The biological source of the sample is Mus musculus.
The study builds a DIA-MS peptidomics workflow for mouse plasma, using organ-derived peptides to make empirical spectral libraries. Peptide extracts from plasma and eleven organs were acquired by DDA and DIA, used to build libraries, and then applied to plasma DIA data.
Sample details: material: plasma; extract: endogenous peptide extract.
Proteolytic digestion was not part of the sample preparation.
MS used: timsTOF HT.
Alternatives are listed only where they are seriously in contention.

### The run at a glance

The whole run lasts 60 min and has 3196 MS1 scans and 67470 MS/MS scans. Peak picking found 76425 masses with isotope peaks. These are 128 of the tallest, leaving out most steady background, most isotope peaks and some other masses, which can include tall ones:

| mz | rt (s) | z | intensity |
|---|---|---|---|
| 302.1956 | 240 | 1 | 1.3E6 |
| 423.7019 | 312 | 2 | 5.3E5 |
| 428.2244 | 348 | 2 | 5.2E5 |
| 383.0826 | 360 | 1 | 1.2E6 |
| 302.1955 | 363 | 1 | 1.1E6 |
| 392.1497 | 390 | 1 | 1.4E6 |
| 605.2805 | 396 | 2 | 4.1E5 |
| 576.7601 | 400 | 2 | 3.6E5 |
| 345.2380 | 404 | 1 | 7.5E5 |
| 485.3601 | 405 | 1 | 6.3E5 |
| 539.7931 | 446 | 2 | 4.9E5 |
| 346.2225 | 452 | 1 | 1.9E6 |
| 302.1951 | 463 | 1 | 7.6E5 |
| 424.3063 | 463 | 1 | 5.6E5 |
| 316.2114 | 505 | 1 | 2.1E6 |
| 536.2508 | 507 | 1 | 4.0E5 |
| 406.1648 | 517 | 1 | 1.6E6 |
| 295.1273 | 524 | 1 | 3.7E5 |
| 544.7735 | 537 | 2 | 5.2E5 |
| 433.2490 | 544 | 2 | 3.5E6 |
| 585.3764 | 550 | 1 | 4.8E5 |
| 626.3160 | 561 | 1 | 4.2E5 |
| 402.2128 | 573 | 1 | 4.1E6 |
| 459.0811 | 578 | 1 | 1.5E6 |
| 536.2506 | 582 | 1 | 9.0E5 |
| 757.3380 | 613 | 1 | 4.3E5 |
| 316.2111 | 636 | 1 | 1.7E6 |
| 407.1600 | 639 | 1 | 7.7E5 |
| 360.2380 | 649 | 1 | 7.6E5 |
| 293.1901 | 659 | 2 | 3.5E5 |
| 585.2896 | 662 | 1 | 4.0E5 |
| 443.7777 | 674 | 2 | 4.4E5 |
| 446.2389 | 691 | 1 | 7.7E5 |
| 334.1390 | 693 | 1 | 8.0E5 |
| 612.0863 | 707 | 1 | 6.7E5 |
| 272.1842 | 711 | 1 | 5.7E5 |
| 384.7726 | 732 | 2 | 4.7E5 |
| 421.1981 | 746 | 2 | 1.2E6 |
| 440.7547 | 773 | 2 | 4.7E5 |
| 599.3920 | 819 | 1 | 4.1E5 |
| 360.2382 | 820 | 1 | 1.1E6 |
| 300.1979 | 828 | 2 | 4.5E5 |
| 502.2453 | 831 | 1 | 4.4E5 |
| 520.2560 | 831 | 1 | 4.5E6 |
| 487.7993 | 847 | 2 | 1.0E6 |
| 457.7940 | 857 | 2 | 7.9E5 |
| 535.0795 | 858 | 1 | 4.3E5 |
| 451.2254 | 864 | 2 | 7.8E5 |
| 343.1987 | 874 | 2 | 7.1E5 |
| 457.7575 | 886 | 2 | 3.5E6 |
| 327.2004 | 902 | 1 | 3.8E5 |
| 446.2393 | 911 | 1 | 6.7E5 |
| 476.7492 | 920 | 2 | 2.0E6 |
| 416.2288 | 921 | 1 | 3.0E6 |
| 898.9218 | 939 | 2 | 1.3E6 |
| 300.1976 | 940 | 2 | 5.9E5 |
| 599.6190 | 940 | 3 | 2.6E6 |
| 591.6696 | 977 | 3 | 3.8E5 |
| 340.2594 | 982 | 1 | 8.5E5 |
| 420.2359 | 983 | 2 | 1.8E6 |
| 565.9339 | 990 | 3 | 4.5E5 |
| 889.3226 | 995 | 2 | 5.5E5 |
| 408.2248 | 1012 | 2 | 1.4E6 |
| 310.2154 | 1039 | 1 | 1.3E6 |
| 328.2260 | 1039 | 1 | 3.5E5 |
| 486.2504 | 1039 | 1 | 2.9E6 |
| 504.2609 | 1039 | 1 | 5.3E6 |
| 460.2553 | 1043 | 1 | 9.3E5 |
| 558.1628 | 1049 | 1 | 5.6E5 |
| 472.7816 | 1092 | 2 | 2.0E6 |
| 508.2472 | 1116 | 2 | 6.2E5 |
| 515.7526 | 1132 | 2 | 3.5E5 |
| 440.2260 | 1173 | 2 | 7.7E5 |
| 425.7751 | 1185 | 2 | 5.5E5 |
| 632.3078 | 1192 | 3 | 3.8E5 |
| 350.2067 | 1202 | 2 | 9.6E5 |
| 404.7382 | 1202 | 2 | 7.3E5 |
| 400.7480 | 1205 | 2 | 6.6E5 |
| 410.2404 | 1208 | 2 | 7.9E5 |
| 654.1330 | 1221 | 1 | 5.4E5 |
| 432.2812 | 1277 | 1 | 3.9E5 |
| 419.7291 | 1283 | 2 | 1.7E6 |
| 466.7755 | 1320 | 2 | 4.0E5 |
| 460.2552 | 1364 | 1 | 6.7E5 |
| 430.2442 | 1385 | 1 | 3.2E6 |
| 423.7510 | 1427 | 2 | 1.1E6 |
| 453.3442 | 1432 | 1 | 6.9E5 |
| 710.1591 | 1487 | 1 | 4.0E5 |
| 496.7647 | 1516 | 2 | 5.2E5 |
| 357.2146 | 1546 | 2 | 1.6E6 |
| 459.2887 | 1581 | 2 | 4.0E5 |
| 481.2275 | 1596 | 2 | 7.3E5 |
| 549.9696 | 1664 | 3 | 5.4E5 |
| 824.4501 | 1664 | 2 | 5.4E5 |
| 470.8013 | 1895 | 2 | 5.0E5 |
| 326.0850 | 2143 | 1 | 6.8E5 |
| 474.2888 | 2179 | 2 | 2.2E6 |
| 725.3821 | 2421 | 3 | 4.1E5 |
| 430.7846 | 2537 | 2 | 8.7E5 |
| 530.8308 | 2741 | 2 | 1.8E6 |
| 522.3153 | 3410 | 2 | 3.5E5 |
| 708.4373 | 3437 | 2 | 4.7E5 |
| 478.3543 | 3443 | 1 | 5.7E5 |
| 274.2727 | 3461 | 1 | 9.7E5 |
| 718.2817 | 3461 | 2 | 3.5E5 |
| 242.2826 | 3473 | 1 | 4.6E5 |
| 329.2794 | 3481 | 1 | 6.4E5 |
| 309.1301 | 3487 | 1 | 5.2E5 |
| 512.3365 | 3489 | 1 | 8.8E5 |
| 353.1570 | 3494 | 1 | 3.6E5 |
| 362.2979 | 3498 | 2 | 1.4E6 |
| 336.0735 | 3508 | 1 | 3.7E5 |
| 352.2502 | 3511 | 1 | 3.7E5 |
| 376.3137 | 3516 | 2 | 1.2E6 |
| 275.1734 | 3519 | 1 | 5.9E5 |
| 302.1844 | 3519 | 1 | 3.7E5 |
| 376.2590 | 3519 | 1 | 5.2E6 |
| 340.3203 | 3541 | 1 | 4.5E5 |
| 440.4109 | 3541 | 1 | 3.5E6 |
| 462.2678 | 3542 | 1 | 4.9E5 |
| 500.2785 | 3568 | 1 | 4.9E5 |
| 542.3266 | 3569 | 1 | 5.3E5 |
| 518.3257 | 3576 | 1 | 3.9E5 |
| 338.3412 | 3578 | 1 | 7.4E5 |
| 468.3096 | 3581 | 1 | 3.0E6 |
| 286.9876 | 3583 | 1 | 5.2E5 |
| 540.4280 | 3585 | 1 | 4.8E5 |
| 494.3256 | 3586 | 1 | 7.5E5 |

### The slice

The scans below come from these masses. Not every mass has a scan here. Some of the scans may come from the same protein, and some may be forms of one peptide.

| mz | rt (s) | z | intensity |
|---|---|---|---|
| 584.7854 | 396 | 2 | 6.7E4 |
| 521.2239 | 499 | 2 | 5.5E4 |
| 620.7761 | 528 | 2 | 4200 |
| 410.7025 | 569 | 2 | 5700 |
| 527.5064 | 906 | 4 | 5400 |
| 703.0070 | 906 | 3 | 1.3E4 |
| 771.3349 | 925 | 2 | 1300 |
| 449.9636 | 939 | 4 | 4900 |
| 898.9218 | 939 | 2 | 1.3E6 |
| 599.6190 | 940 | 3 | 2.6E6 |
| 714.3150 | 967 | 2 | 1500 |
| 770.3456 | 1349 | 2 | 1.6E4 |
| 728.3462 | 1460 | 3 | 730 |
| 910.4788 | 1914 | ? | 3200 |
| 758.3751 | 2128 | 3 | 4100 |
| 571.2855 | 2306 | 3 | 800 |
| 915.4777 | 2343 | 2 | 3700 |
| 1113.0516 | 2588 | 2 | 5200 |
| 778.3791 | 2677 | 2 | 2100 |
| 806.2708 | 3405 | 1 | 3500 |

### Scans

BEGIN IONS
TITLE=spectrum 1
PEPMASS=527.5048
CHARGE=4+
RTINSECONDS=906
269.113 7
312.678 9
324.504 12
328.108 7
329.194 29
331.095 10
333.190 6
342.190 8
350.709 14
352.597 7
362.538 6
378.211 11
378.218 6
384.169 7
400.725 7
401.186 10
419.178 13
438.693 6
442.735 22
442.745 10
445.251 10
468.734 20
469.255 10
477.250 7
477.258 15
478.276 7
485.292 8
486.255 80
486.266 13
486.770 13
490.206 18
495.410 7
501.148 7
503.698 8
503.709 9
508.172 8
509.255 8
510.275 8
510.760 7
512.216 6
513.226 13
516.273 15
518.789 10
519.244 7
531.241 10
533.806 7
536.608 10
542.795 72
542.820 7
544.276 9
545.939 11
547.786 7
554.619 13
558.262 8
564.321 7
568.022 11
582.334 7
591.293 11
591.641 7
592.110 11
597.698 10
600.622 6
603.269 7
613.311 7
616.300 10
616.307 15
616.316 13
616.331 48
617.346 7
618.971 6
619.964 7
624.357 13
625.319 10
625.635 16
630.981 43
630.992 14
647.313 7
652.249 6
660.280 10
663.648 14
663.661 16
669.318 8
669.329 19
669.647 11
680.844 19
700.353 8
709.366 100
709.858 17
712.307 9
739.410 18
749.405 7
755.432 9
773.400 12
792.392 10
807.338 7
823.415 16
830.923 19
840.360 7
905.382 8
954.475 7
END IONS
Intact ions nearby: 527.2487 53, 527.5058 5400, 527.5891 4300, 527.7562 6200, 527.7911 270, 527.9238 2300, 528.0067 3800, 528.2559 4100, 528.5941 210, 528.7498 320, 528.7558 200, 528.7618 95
Top hit: TDTEDKGEFLSEGGGVRGPR
Match confidence: secure, 99%
Runners-up: -
Source protein: Fibrinogen alpha chain (Fga, E9PV24)
What each peak is: 312.678: y6-17(2+) | 324.504: y10(3+) | 329.194: y3 | 378.218: y8(2+) | 442.735: y9(2+) | 477.250: y10-18(2+) | 485.292: y4 | 486.255: y10(2+) | 503.709: b9-17(2+) | 512.216: b9(2+) | 542.795: y11(2+) | 603.269: b11-18(2+) | 616.331: y12(2+) | 624.357: y6-17 | 630.981: y18(3+) | 669.329: y19(3+) | 680.844: y13(2+) | 700.353: y14-18(2+) | 709.366: y14(2+) | 755.432: y8 | 773.400: y15(2+) | 830.923: y16(2+) | 954.475: y10-17

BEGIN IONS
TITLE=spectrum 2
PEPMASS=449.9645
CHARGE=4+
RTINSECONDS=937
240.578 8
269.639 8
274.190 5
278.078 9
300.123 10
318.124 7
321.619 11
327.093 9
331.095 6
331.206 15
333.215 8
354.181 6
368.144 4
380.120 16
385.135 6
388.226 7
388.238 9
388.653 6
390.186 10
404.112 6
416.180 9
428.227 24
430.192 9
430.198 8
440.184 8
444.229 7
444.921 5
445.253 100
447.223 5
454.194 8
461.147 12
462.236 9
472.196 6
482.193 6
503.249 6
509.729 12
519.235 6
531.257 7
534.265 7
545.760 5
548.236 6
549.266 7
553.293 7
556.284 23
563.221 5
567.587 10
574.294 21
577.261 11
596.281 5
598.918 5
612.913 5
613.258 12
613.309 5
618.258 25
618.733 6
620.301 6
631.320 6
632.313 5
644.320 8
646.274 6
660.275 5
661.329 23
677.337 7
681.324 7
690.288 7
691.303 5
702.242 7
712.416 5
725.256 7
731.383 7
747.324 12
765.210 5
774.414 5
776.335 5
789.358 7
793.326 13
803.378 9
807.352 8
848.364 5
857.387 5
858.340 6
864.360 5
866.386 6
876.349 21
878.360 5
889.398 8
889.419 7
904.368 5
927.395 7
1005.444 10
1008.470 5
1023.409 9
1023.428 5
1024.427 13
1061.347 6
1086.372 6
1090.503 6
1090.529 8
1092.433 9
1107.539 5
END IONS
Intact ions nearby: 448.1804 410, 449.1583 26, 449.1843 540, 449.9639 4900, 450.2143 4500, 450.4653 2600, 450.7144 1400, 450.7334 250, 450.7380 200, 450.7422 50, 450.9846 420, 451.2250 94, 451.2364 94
Top hit: TDTEDKGEFLSEGGGVR
Match confidence: secure, 99%
Runners-up: -
Source protein: Fibrinogen alpha chain (Fga, E9PV24)
What each peak is: 274.190: y2 | 300.123: b3-18 | 318.124: b3 | 331.206: y3 | 388.226: y4 | 428.227: y5-17 | 430.192: EDKG internal | 445.253: y5 | 447.223: GEFL internal | 462.236: KGEF internal | 545.760: y11-17(2+) | 556.284: y6-18 | 574.294: y6 | 661.329: y7 | 690.288: b6 | 747.324: b7 | 774.414: y8 | 848.364: a8 | 858.340: b8-18 | 876.349: b8 | 1023.428: b9 | 1090.529: y11-17 | 1107.539: y11

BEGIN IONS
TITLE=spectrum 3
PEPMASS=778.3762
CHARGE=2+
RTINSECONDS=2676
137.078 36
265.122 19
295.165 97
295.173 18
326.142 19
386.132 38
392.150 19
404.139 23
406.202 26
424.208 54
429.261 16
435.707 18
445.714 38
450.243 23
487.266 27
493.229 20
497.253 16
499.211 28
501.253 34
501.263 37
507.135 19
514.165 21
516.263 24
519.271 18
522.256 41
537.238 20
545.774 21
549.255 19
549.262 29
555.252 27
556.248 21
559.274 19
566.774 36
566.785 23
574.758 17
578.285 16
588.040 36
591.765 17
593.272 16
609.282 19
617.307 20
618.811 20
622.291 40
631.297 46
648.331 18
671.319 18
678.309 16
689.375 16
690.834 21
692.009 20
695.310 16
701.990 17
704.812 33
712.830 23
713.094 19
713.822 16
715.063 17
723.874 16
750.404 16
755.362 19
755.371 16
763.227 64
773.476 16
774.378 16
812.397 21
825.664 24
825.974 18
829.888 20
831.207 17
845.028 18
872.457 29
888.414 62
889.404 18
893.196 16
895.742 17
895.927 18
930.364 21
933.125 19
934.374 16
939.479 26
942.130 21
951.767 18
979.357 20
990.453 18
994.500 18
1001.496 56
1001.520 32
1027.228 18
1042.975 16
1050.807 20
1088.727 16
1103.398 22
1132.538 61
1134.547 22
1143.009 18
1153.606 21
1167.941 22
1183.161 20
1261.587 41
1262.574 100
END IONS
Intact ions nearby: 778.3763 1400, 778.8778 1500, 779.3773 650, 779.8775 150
Top hit: DSNSLTRNIMEYL
Match confidence: secure, 99%
Runners-up: -
Source protein: Fibrinogen alpha chain (Fga, E9PV24)
What each peak is: 295.165: y2 | 386.132: b4-18 | 404.139: b4 | 406.202: y3-18 | 424.208: y3 | 435.707: b8-18(2+) | 499.211: b5-18 | 501.253: b9(2+) | 537.238: y4-18 | 555.252: y4 | 566.774: b10(2+) | 622.291: b11-18(2+) | 631.297: b11(2+) | 712.830: b12(2+) | 774.378: b7 | 888.414: b8 | 1001.496: b9 | 1132.538: b10 | 1261.587: b11

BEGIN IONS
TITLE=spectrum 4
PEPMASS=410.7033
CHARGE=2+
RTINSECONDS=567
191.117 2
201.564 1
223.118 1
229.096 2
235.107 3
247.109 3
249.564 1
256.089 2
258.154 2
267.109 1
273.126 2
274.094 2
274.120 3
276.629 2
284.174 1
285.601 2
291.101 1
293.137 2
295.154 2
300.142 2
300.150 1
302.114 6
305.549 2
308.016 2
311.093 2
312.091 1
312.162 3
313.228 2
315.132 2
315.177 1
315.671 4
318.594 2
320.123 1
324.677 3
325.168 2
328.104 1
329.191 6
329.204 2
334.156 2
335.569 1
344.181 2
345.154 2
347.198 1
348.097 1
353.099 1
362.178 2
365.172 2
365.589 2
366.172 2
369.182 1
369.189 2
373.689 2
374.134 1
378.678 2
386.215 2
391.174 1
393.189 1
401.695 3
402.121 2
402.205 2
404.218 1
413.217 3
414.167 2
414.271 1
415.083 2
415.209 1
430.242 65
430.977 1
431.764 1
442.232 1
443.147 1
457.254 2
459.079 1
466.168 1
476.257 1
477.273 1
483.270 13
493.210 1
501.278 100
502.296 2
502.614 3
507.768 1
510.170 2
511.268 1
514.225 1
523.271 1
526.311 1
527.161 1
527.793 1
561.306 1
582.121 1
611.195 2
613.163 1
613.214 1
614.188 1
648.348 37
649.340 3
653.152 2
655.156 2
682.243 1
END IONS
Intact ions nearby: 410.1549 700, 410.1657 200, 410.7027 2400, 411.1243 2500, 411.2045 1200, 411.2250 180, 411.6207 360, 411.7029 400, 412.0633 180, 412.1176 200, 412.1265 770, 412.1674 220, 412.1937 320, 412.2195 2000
Top hit: GDFATRGP
Match confidence: probable, 90%
Runners-up: -
Source protein: Fibrinogen alpha chain (Fga, E9PV24)
What each peak is: 258.154: TR internal | 302.114: b3-18 | 312.162: y3-17 | 315.177: TRG internal | 315.671: y6-18(2+) | 320.123: b3 | 324.677: y6(2+) | 329.191: y3 | 386.215: ATRG internal | 401.695: precursor-18(2+) | 413.217: y4-17 | 430.242: y4 | 483.270: y5-18 | 501.278: y5 | 648.348: y6

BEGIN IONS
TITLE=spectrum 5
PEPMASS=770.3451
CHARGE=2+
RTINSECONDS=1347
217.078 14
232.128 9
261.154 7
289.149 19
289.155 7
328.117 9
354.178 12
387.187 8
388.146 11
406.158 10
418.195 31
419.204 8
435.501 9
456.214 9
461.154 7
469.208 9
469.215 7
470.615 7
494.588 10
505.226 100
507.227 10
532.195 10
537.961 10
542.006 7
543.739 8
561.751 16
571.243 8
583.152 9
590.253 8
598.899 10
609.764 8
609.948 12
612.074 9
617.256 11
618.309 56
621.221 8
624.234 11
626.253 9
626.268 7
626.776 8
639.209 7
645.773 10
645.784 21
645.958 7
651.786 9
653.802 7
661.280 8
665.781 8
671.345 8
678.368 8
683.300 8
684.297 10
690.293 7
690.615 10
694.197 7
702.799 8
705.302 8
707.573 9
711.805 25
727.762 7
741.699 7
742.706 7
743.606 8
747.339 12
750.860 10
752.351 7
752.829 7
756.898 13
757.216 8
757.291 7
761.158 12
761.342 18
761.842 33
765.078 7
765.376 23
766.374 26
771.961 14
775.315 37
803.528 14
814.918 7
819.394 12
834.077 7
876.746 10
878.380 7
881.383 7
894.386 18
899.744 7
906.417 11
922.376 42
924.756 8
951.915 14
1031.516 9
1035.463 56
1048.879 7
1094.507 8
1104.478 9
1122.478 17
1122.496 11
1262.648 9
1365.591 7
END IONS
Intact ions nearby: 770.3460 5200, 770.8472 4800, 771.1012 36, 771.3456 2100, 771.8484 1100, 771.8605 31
Top hit: DTEDKGEFLSEGGGV
Match confidence: secure, 99%
Runners-up: -
Source protein: Fibrinogen alpha chain (Fga, E9PV24)
What each peak is: 217.078: b2 | 232.128: y3 | 289.149: y4 | 328.117: b3-18 | 387.187: LSEG internal | 418.195: y5 | 461.154: b4 | 505.226: y6 | 561.751: b10(2+) | 571.243: b5-18 | 617.256: b11-18(2+) | 618.309: y7 | 626.268: b11(2+) | 645.773: b12-18(2+) | 653.802: y13-17(2+) | 683.300: b13(2+) | 702.799: b14-18(2+) | 711.805: b14(2+) | 757.291: b7-18 | 761.342: precursor-18(2+) | 761.842: precursor-17(2+) | 765.376: y8 | 775.315: b7 | 894.386: a8 | 922.376: b8 | 1035.463: b9 | 1094.507: a10 | 1104.478: b10-18 | 1122.496: b10 | 1365.591: b13

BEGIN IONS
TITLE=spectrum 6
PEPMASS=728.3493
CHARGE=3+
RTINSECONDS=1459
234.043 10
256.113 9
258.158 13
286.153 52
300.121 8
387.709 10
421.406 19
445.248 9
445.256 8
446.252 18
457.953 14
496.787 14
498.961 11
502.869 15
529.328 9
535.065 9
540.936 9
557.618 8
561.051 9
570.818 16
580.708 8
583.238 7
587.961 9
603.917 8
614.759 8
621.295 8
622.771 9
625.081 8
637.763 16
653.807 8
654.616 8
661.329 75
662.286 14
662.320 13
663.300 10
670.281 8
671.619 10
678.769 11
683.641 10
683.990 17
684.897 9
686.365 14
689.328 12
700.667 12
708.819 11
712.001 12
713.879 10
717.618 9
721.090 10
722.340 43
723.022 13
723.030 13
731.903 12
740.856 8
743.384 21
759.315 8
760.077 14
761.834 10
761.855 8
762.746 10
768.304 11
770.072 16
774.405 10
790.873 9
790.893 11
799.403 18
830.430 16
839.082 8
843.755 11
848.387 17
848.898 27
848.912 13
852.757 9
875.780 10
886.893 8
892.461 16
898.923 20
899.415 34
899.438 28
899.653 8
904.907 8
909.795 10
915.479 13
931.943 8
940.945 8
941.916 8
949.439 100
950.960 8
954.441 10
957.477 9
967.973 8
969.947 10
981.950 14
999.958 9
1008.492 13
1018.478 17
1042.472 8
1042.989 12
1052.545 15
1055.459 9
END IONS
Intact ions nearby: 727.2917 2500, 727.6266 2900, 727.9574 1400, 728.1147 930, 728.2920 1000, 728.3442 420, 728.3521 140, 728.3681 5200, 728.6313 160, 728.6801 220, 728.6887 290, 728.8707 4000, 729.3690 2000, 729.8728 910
Relative to scan 2, this peptide measures about 386.20 Da heavier. Recurring here: scan 2's y5, y7 and y8.
Top hit: VWTTDTEDKGEFLSEGGGVR
Match confidence: probable, 90%
Runners-up: -
Source protein: Fibrinogen alpha chain (Fga, E9PV24)
What each peak is: 258.158: a2 | 286.153: b2 | 387.709: y8(2+) | 445.248: y5 | 622.771: b11-18(2+) | 661.329: y7 | 722.340: precursor-18(3+) | 761.855: b13(2+) | 774.405: y8 | 790.873: y15(2+) | 848.387: y16(2+) | 898.923: y17(2+) | 949.439: y18(2+) | 1042.472: y19(2+)

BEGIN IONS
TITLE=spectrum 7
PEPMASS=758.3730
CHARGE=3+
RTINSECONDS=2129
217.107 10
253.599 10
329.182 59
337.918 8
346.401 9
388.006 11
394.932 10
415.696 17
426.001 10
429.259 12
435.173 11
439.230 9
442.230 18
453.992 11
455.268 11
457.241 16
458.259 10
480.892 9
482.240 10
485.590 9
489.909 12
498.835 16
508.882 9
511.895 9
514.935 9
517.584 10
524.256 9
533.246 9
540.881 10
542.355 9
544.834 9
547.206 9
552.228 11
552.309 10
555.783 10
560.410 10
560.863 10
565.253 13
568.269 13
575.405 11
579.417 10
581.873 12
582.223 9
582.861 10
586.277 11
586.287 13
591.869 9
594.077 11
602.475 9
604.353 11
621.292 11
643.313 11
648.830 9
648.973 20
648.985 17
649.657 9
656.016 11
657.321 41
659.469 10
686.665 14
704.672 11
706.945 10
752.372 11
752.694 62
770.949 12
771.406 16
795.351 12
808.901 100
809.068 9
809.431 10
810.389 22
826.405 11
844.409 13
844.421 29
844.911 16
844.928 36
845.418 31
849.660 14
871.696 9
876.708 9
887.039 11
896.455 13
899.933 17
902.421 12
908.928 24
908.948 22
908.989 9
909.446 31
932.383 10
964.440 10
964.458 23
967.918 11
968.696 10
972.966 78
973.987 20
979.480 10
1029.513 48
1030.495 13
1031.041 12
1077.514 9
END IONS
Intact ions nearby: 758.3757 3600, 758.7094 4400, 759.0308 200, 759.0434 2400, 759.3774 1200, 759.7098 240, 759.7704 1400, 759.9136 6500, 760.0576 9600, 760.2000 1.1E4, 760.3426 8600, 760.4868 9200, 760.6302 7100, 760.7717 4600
Top hit: SQLQEAPPEWKALTEMRQM
Match confidence: probable, 90%
Runners-up: -
Source protein: Fibrinogen alpha chain (Fga, E9PV24)
What each peak is: 329.182: b3 | 439.230: b4-18 | 442.230: LQEA internal | 457.241: b4 | 565.253: y4 | 568.269: b5-18 | 586.287: b5 | 648.985: y16(3+) | 657.321: b6 | 752.372: precursor-18(3+) | 752.694: precursor-17(3+) | 795.351: y6 | 808.901: y13(2+) | 844.421: y14(2+) | 844.928: y14(2+) M+1 | 899.933: y15-18(2+) | 908.948: y15(2+) | 909.446: y15(2+) M+1 | 964.458: y16-17(2+) | 972.966: y16(2+) | 979.480: y8 | 1029.513: y17(2+)

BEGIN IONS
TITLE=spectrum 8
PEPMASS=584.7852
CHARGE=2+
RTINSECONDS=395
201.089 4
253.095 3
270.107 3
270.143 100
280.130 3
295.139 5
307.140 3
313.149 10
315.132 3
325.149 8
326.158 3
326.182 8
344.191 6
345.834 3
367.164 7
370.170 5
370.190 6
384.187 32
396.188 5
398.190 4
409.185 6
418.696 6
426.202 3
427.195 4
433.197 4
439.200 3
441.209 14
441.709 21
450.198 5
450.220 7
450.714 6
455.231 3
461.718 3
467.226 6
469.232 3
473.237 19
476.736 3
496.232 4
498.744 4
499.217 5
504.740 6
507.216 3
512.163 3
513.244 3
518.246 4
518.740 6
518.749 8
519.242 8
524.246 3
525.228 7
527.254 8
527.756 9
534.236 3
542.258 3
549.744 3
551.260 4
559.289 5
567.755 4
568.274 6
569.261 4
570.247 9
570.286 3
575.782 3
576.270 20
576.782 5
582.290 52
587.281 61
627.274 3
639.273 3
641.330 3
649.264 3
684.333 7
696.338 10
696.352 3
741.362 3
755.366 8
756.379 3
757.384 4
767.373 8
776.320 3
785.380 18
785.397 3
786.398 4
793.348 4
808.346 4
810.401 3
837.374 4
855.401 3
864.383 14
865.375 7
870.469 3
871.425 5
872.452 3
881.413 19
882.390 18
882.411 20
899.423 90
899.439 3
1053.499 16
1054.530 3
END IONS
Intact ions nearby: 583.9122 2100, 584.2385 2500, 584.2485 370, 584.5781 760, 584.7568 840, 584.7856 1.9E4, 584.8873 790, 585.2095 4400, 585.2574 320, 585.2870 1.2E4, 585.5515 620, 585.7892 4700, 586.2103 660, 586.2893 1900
Top hit: GSKAENPTNPGP
Match confidence: secure, 99%
Runners-up: -
Source protein: Fibrinogen alpha chain (Fga, E9PV24)
What each peak is: 201.089: AE internal | 270.143: y3 | 295.139: NPT-18 internal | 313.149: NPT internal | 315.132: AEN internal | 326.182: b4-18 | 344.191: b4 | 367.164: y4-17 | 384.187: y4 | 427.195: NPTN internal | 441.209: b9-18(2+) | 441.709: b9-17(2+) | 450.220: b9(2+) | 455.231: b5-18 | 467.226: y5-18 | 473.237: b5 | 498.744: b10(2+) | 518.246: b11-18(2+) | 518.740: b11-17(2+) | 519.242: b11-17(2+) M+1 | 527.254: b11(2+) | 527.756: b11(2+) M+1 | 559.289: a6 | 570.247: b6-17 | 575.782: precursor-18(2+) | 576.270: precursor-17(2+) | 582.290: y6 | 587.281: b6 | 684.333: b7 | 696.338: y7 | 757.384: a8 | 767.373: b8-18 | 785.380: b8 | 808.346: y8-17 | 871.425: a9 | 881.413: b9-18 | 882.390: b9-17 | 882.411: b9-18 M+1 | 899.423: b9 | 1053.499: b11

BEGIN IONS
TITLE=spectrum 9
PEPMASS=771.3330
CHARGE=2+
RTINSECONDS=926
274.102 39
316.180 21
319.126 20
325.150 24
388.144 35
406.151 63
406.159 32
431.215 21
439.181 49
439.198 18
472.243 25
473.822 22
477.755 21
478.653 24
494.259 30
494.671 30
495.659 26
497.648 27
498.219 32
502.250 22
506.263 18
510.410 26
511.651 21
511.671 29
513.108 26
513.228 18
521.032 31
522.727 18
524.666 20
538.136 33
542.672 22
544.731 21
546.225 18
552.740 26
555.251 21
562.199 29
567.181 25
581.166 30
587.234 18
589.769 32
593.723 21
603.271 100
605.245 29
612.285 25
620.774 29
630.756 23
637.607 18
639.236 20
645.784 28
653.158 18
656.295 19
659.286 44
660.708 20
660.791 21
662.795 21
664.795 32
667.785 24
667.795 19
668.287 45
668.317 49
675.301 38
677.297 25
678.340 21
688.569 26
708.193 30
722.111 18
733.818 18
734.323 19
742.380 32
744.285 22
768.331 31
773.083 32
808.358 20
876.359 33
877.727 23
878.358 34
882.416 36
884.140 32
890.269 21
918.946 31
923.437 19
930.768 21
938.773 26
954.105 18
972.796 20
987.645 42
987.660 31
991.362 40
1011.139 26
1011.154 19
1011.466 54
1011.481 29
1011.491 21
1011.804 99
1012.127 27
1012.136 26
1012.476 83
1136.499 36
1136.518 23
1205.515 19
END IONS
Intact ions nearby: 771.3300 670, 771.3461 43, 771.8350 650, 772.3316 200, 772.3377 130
Relative to scan 2, this peptide measures about 255.18 Da lighter. Recurring here: scan 2's b8. Shifted by that mass: scan 2's y6 to 319.126 (y4 here), y7 to 406.159 (y5 here).
Top hit: TDTEDKGEFLSEGGG
Match confidence: probable, 90%
Runners-up: -
Source protein: Fibrinogen alpha chain (Fga, E9PV24)
What each peak is: 319.126: y4 | 388.144: y5-18 | 406.159: y5 | 562.199: b5 | 603.271: b11-18(2+) | 612.285: b11(2+) | 667.795: b12-18(2+) | 668.287: b12-17(2+) | 733.818: b14(2+) | 734.323: b14(2+) M+1 | 876.359: b8 | 1136.518: b10

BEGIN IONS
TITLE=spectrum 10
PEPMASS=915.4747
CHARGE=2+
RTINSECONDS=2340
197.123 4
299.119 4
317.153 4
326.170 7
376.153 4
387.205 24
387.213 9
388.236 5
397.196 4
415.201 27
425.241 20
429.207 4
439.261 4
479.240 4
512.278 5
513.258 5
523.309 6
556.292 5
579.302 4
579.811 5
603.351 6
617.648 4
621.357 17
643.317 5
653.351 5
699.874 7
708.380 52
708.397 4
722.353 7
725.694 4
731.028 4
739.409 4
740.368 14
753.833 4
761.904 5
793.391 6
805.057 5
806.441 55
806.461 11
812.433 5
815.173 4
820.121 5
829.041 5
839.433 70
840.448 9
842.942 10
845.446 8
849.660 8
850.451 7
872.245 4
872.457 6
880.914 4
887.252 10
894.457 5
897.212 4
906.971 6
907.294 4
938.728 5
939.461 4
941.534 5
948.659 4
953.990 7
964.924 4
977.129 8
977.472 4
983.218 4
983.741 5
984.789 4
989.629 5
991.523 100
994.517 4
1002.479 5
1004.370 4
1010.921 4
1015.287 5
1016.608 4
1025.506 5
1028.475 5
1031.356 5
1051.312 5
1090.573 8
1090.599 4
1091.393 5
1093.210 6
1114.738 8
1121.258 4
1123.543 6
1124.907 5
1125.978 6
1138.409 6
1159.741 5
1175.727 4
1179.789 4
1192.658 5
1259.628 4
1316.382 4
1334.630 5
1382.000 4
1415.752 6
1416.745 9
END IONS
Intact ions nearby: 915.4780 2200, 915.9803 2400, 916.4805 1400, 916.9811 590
Top hit: MSPVPDLVPGSFKSQLQ
Match confidence: probable, 90%
Runners-up: -
Source protein: Fibrinogen alpha chain (Fga, E9PV24)
What each peak is: 326.170: PDL internal | 387.205: a4 | 397.196: b4-18 | 415.201: b4 | 425.241: VPDL internal | 603.351: y5 | 621.357: PVPDLV internal | 699.874: y13-17(2+) | 708.380: y13(2+) | 722.353: b7-18 | 740.368: b7 | 806.441: y15(2+) | 839.433: b8 | 906.971: precursor-17(2+) | 991.523: y9 | 1090.599: y10 | 1415.752: y13 | 1416.745: y13 M+1

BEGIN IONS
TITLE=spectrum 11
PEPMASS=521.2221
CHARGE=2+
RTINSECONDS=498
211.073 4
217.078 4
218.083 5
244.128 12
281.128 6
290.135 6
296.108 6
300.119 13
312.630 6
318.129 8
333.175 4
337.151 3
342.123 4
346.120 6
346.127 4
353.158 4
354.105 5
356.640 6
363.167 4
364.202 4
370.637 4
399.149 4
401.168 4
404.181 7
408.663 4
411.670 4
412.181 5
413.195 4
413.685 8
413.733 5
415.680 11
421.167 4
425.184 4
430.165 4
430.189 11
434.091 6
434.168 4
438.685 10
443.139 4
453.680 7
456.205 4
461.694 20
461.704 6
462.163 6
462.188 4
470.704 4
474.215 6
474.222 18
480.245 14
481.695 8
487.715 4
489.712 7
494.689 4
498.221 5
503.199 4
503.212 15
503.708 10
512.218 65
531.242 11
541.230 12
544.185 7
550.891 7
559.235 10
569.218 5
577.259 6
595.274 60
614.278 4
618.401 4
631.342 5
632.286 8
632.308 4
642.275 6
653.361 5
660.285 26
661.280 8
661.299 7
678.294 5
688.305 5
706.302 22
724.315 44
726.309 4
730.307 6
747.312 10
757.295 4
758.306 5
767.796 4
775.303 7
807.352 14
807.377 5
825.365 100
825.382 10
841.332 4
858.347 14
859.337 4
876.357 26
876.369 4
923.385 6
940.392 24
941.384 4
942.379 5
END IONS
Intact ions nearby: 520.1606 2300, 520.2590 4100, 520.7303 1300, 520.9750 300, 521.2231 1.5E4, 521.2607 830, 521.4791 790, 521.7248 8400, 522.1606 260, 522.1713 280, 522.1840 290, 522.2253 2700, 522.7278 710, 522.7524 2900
Relative to scan 2, this peptide measures about 755.40 Da lighter. The peaks in common include scan 2's b3, b7 and b8.
Top hit: TDTEDKGEF
Match confidence: secure, 99%
Runners-up: -
Source protein: Fibrinogen alpha chain (Fga, E9PV24)
What each peak is: 217.078: b2 | 244.128: DK internal | 290.135: a3 | 300.119: b3-18 | 318.129: b3 | 346.127: DTE internal | 404.181: y7-18(2+) | 430.165: b8-17(2+) | 438.685: b8(2+) | 461.694: y8-18(2+) | 462.188: y8-17(2+) | 470.704: y8(2+) | 474.222: TEDK internal | 480.245: y4 | 512.218: precursor-18(2+) | 544.185: b5-18 | 577.259: y5-18 | 595.274: y5 | 706.302: y6-18 | 724.315: y6 | 747.312: b7 | 807.352: y7-18 | 825.365: y7 | 858.347: b8-18 | 859.337: b8-17 | 876.357: b8 | 940.392: y8

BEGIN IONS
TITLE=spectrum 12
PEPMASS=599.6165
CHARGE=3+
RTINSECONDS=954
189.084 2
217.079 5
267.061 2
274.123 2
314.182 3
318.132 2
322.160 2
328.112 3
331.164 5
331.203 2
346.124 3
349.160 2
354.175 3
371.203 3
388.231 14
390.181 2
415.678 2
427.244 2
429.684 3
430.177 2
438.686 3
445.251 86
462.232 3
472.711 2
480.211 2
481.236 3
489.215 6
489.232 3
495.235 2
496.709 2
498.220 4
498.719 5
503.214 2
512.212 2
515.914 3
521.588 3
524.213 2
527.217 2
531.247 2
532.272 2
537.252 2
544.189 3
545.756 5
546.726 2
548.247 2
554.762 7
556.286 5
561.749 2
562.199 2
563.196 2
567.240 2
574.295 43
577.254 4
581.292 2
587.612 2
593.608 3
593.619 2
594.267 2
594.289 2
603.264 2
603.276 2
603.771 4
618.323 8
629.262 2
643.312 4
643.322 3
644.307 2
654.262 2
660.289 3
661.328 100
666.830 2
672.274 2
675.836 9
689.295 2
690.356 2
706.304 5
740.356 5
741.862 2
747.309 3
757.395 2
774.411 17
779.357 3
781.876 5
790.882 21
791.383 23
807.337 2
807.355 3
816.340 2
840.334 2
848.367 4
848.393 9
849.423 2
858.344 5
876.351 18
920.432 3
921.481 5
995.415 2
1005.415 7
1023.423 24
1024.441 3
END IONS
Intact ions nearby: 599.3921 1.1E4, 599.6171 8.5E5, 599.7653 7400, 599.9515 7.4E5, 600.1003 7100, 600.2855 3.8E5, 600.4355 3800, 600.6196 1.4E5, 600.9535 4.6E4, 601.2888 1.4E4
The same neutral mass as scan 2, at another charge and at about the same time. The peaks in common include that scan's b8, b9, y3, y4, y5, y6, y7 and y8.
Top hit: TDTEDKGEFLSEGGGVR
Match confidence: secure, 99%
Runners-up: -
Source protein: Fibrinogen alpha chain (Fga, E9PV24)
What each peak is: 189.084: a2 | 217.079: b2 | 314.182: y3-17 | 318.132: b3 | 322.160: y7-18(2+) | 328.112: DTE-18 internal | 331.164: y7(2+) | 331.203: y3 | 346.124: DTE internal | 371.203: y4-17 | 388.231: y4 | 429.684: b8-18(2+) | 438.686: b8(2+) | 445.251: y5 | 462.232: KGEF internal | 503.214: b9-18(2+) | 512.212: b9(2+) | 544.189: b5-18 | 545.756: y11-17(2+) | 556.286: y6-18 | 562.199: b5 | 574.295: y6 | 593.608: precursor-18(3+) | 603.276: b11-18(2+) | 603.771: b11-17(2+) | 618.323: y12(2+) | 643.312: y7-18 | 644.307: y7-17 | 661.328: y7 | 666.830: y13-18(2+) | 672.274: b6-18 | 675.836: y13(2+) | 740.356: y14(2+) | 747.309: b7 | 757.395: y8-17 | 774.411: y8 | 781.876: y15-18(2+) | 790.882: y15(2+) | 791.383: y15(2+) M+1 | 848.367: a8 | 848.393: y16(2+) | 858.344: b8-18 | 876.351: b8 | 921.481: y9 | 1005.415: b9-18 | 1023.423: b9

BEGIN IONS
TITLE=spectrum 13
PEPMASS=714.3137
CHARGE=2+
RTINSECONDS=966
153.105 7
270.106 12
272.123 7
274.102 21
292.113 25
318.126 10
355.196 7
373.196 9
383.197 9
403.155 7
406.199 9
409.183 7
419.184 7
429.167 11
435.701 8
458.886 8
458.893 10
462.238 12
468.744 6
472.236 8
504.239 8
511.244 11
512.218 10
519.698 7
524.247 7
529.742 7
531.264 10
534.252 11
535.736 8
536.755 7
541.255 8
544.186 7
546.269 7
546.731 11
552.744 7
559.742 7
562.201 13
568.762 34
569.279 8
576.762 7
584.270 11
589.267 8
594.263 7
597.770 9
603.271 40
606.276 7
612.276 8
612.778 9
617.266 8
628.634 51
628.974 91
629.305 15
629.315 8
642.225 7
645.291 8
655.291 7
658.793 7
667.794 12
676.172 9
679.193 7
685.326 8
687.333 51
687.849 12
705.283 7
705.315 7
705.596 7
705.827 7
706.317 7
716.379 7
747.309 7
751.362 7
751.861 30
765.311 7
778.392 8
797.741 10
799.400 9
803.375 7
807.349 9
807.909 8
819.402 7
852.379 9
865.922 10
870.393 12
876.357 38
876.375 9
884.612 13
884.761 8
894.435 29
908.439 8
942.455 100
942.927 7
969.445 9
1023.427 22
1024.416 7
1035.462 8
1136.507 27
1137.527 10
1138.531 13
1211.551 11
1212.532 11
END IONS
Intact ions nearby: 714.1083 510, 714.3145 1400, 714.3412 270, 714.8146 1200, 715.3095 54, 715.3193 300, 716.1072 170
Relative to scan 9, this peptide measures about 114.04 Da lighter. The peaks in common include scan 9's b5, b8, b10 and b11(2+). Moved by the same mass: that scan's y5 to 292.113 (y3 here).
Top hit: TDTEDKGEFLSEG
Match confidence: secure, 99%
Runners-up: -
Source protein: Fibrinogen alpha chain (Fga, E9PV24)
What each peak is: 274.102: y3-18 | 292.113: y3 | 318.126: b3 | 429.167: b4-18 | 462.238: KGEF internal | 512.218: b9(2+) | 534.252: y5-18 | 544.186: b5-18 | 562.201: b5 | 568.762: b10(2+) | 597.770: y11-17(2+) | 603.271: b11-18(2+) | 606.276: y11(2+) | 612.276: b11(2+) | 612.778: b11(2+) M+1 | 667.794: b12-18(2+) | 705.315: precursor-18(2+) | 747.309: b7 | 876.357: b8 | 1023.427: b9 | 1136.507: b10 | 1211.551: y11

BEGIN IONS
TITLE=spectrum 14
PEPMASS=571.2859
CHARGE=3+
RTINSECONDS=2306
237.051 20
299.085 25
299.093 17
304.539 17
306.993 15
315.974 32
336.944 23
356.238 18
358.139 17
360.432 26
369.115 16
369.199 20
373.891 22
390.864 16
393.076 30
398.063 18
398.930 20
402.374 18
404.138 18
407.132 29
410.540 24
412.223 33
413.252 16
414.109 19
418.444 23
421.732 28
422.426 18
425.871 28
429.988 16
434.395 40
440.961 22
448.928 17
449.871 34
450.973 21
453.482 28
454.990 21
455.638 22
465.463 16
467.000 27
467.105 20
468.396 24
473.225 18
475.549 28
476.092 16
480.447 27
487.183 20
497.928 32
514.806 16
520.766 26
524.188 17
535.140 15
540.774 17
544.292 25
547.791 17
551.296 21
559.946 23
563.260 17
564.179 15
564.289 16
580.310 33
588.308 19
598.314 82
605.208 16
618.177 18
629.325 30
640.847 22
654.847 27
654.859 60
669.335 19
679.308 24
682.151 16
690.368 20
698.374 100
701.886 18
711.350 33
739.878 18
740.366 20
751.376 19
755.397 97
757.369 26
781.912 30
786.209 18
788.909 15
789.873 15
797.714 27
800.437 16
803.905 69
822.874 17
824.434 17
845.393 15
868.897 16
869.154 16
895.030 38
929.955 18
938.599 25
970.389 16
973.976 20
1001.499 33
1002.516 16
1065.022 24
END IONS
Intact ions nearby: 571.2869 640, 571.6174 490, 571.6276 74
Relative to scan 3, the neutral mass is about 156.10 Da heavier. Recurring here: scan 3's b4 and b9. Shifted by that mass: scan 3's y3 to 580.310 (y4 here), y4 to 711.350 (y5 here).
Top hit: DSNSLTRNIMEYLR
Match confidence: secure, 99%
Runners-up: -
Source protein: Fibrinogen alpha chain (Fga, E9PV24)
What each peak is: 404.138: b4 | 547.791: y8(2+) | 580.310: y4 | 598.314: y9(2+) | 654.859: y10(2+) | 698.374: y11(2+) | 711.350: y5 | 755.397: y12(2+) | 824.434: y6 | 1001.499: b9

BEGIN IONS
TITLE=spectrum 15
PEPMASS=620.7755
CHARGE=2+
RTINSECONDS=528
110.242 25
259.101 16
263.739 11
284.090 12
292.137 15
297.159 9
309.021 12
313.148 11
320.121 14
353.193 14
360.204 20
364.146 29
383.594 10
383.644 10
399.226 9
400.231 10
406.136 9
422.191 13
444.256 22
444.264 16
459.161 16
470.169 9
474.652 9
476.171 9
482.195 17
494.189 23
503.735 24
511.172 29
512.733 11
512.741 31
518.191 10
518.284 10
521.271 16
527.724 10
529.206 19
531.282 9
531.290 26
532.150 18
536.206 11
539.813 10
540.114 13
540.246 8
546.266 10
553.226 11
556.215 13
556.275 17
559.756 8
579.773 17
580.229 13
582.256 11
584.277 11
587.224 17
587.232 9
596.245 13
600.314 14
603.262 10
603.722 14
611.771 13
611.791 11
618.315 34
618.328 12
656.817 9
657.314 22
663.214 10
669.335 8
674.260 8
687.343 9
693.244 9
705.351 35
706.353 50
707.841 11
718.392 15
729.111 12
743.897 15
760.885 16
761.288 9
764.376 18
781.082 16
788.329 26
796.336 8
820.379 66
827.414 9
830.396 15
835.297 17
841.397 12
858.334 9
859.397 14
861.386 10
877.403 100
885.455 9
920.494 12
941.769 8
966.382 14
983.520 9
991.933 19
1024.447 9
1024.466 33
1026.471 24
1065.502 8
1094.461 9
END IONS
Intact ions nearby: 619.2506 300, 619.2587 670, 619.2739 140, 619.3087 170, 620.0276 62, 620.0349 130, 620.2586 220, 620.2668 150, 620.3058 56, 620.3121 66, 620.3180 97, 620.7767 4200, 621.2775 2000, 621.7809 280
Top hit: SEFGDSSSPATR
Match confidence: secure, 99%
Runners-up: -
Source protein: Fibrinogen alpha chain (Fga, E9PV24)
What each peak is: 320.121: FGD internal | 364.146: b3 | 444.256: y4 | 503.735: y10-18(2+) | 512.741: y10(2+) | 518.191: b5-18 | 531.290: y5 | 536.206: b5 | 600.314: y6-18 | 611.771: precursor-18(2+) | 618.315: y6 | 687.343: y7-18 | 705.351: y7 | 820.379: y8 | 859.397: y9-18 | 877.403: y9 | 1024.466: y10

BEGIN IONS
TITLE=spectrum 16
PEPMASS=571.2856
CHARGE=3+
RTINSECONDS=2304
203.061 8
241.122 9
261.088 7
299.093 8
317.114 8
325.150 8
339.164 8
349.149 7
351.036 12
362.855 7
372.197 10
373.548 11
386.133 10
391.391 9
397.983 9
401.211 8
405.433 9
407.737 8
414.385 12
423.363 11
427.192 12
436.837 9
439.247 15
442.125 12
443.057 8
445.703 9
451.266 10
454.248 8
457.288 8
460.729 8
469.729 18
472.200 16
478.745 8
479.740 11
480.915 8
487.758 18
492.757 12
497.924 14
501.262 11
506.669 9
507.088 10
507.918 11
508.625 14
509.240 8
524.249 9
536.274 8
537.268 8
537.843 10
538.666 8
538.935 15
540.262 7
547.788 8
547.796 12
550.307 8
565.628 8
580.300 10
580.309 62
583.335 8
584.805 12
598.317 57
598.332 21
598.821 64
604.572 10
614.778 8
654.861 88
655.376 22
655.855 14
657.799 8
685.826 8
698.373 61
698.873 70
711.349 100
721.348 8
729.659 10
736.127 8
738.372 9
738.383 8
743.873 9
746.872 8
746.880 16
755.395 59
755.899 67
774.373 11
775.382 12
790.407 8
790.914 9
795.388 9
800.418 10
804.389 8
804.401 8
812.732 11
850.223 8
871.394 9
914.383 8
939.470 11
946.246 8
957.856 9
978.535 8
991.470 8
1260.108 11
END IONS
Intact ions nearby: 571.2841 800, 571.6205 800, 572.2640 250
Same precursor as scan 14 and at about the same time. The peaks in common include that scan's y4, y5, y8(2+), y9(2+), y10(2+), y11(2+) and y12(2+).
Top hit: DSNSLTRNIMEYLR
Match confidence: secure, 99%
Runners-up: -
Source protein: Fibrinogen alpha chain (Fga, E9PV24)
What each peak is: 372.197: TRN internal | 386.133: b4-18 | 451.266: y3 | 547.796: y8(2+) | 580.309: y4 | 598.317: y9(2+) | 598.821: y9(2+) M+1 | 654.861: y10(2+) | 698.373: y11(2+) | 698.873: y11(2+) M+1 | 711.349: y5 | 746.880: y12-17(2+) | 755.395: y12(2+) | 755.899: y12(2+) M+1 | 774.373: b7 | 871.394: b8-17

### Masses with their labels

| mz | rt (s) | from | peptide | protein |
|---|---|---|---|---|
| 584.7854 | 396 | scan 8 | GSKAENPTNPGP | Fga |
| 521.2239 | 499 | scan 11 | TDTEDKGEF | Fga |
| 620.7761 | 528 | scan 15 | SEFGDSSSPATR | Fga |
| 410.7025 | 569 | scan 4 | GDFATRGP | Fga |
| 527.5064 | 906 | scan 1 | TDTEDKGEFLSEGGGVRGPR | Fga |
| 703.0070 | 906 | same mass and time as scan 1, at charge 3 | TDTEDKGEFLSEGGGVRGPR | Fga |
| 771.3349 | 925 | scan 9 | TDTEDKGEFLSEGGG | Fga |
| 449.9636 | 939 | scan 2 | TDTEDKGEFLSEGGGVR | Fga |
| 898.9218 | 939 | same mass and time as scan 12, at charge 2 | TDTEDKGEFLSEGGGVR | Fga |
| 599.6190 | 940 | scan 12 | TDTEDKGEFLSEGGGVR | Fga |
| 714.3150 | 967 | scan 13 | TDTEDKGEFLSEG | Fga |
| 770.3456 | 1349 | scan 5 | DTEDKGEFLSEGGGV | Fga |
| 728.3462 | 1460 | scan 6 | VWTTDTEDKGEFLSEGGGVR | Fga |
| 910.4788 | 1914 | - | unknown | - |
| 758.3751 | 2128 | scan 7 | SQLQEAPPEWKALTEMRQM | Fga |
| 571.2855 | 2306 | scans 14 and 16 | DSNSLTRNIMEYLR | Fga |
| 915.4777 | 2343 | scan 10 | MSPVPDLVPGSFKSQLQ | Fga |
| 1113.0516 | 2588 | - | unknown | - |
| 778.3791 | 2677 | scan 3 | DSNSLTRNIMEYL | Fga |
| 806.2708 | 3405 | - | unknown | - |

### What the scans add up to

- Scans 1, 2, 3, 4, 5, 6, 7, 8, 9, 10, 11, 12, 13, 14, 15 and 16: 14 peptides of Fibrinogen alpha chain (Fga, E9PV24). These scans cover residues 17-39, 102-115, 227-258, 285-304 and 361-372 of its 789 residues.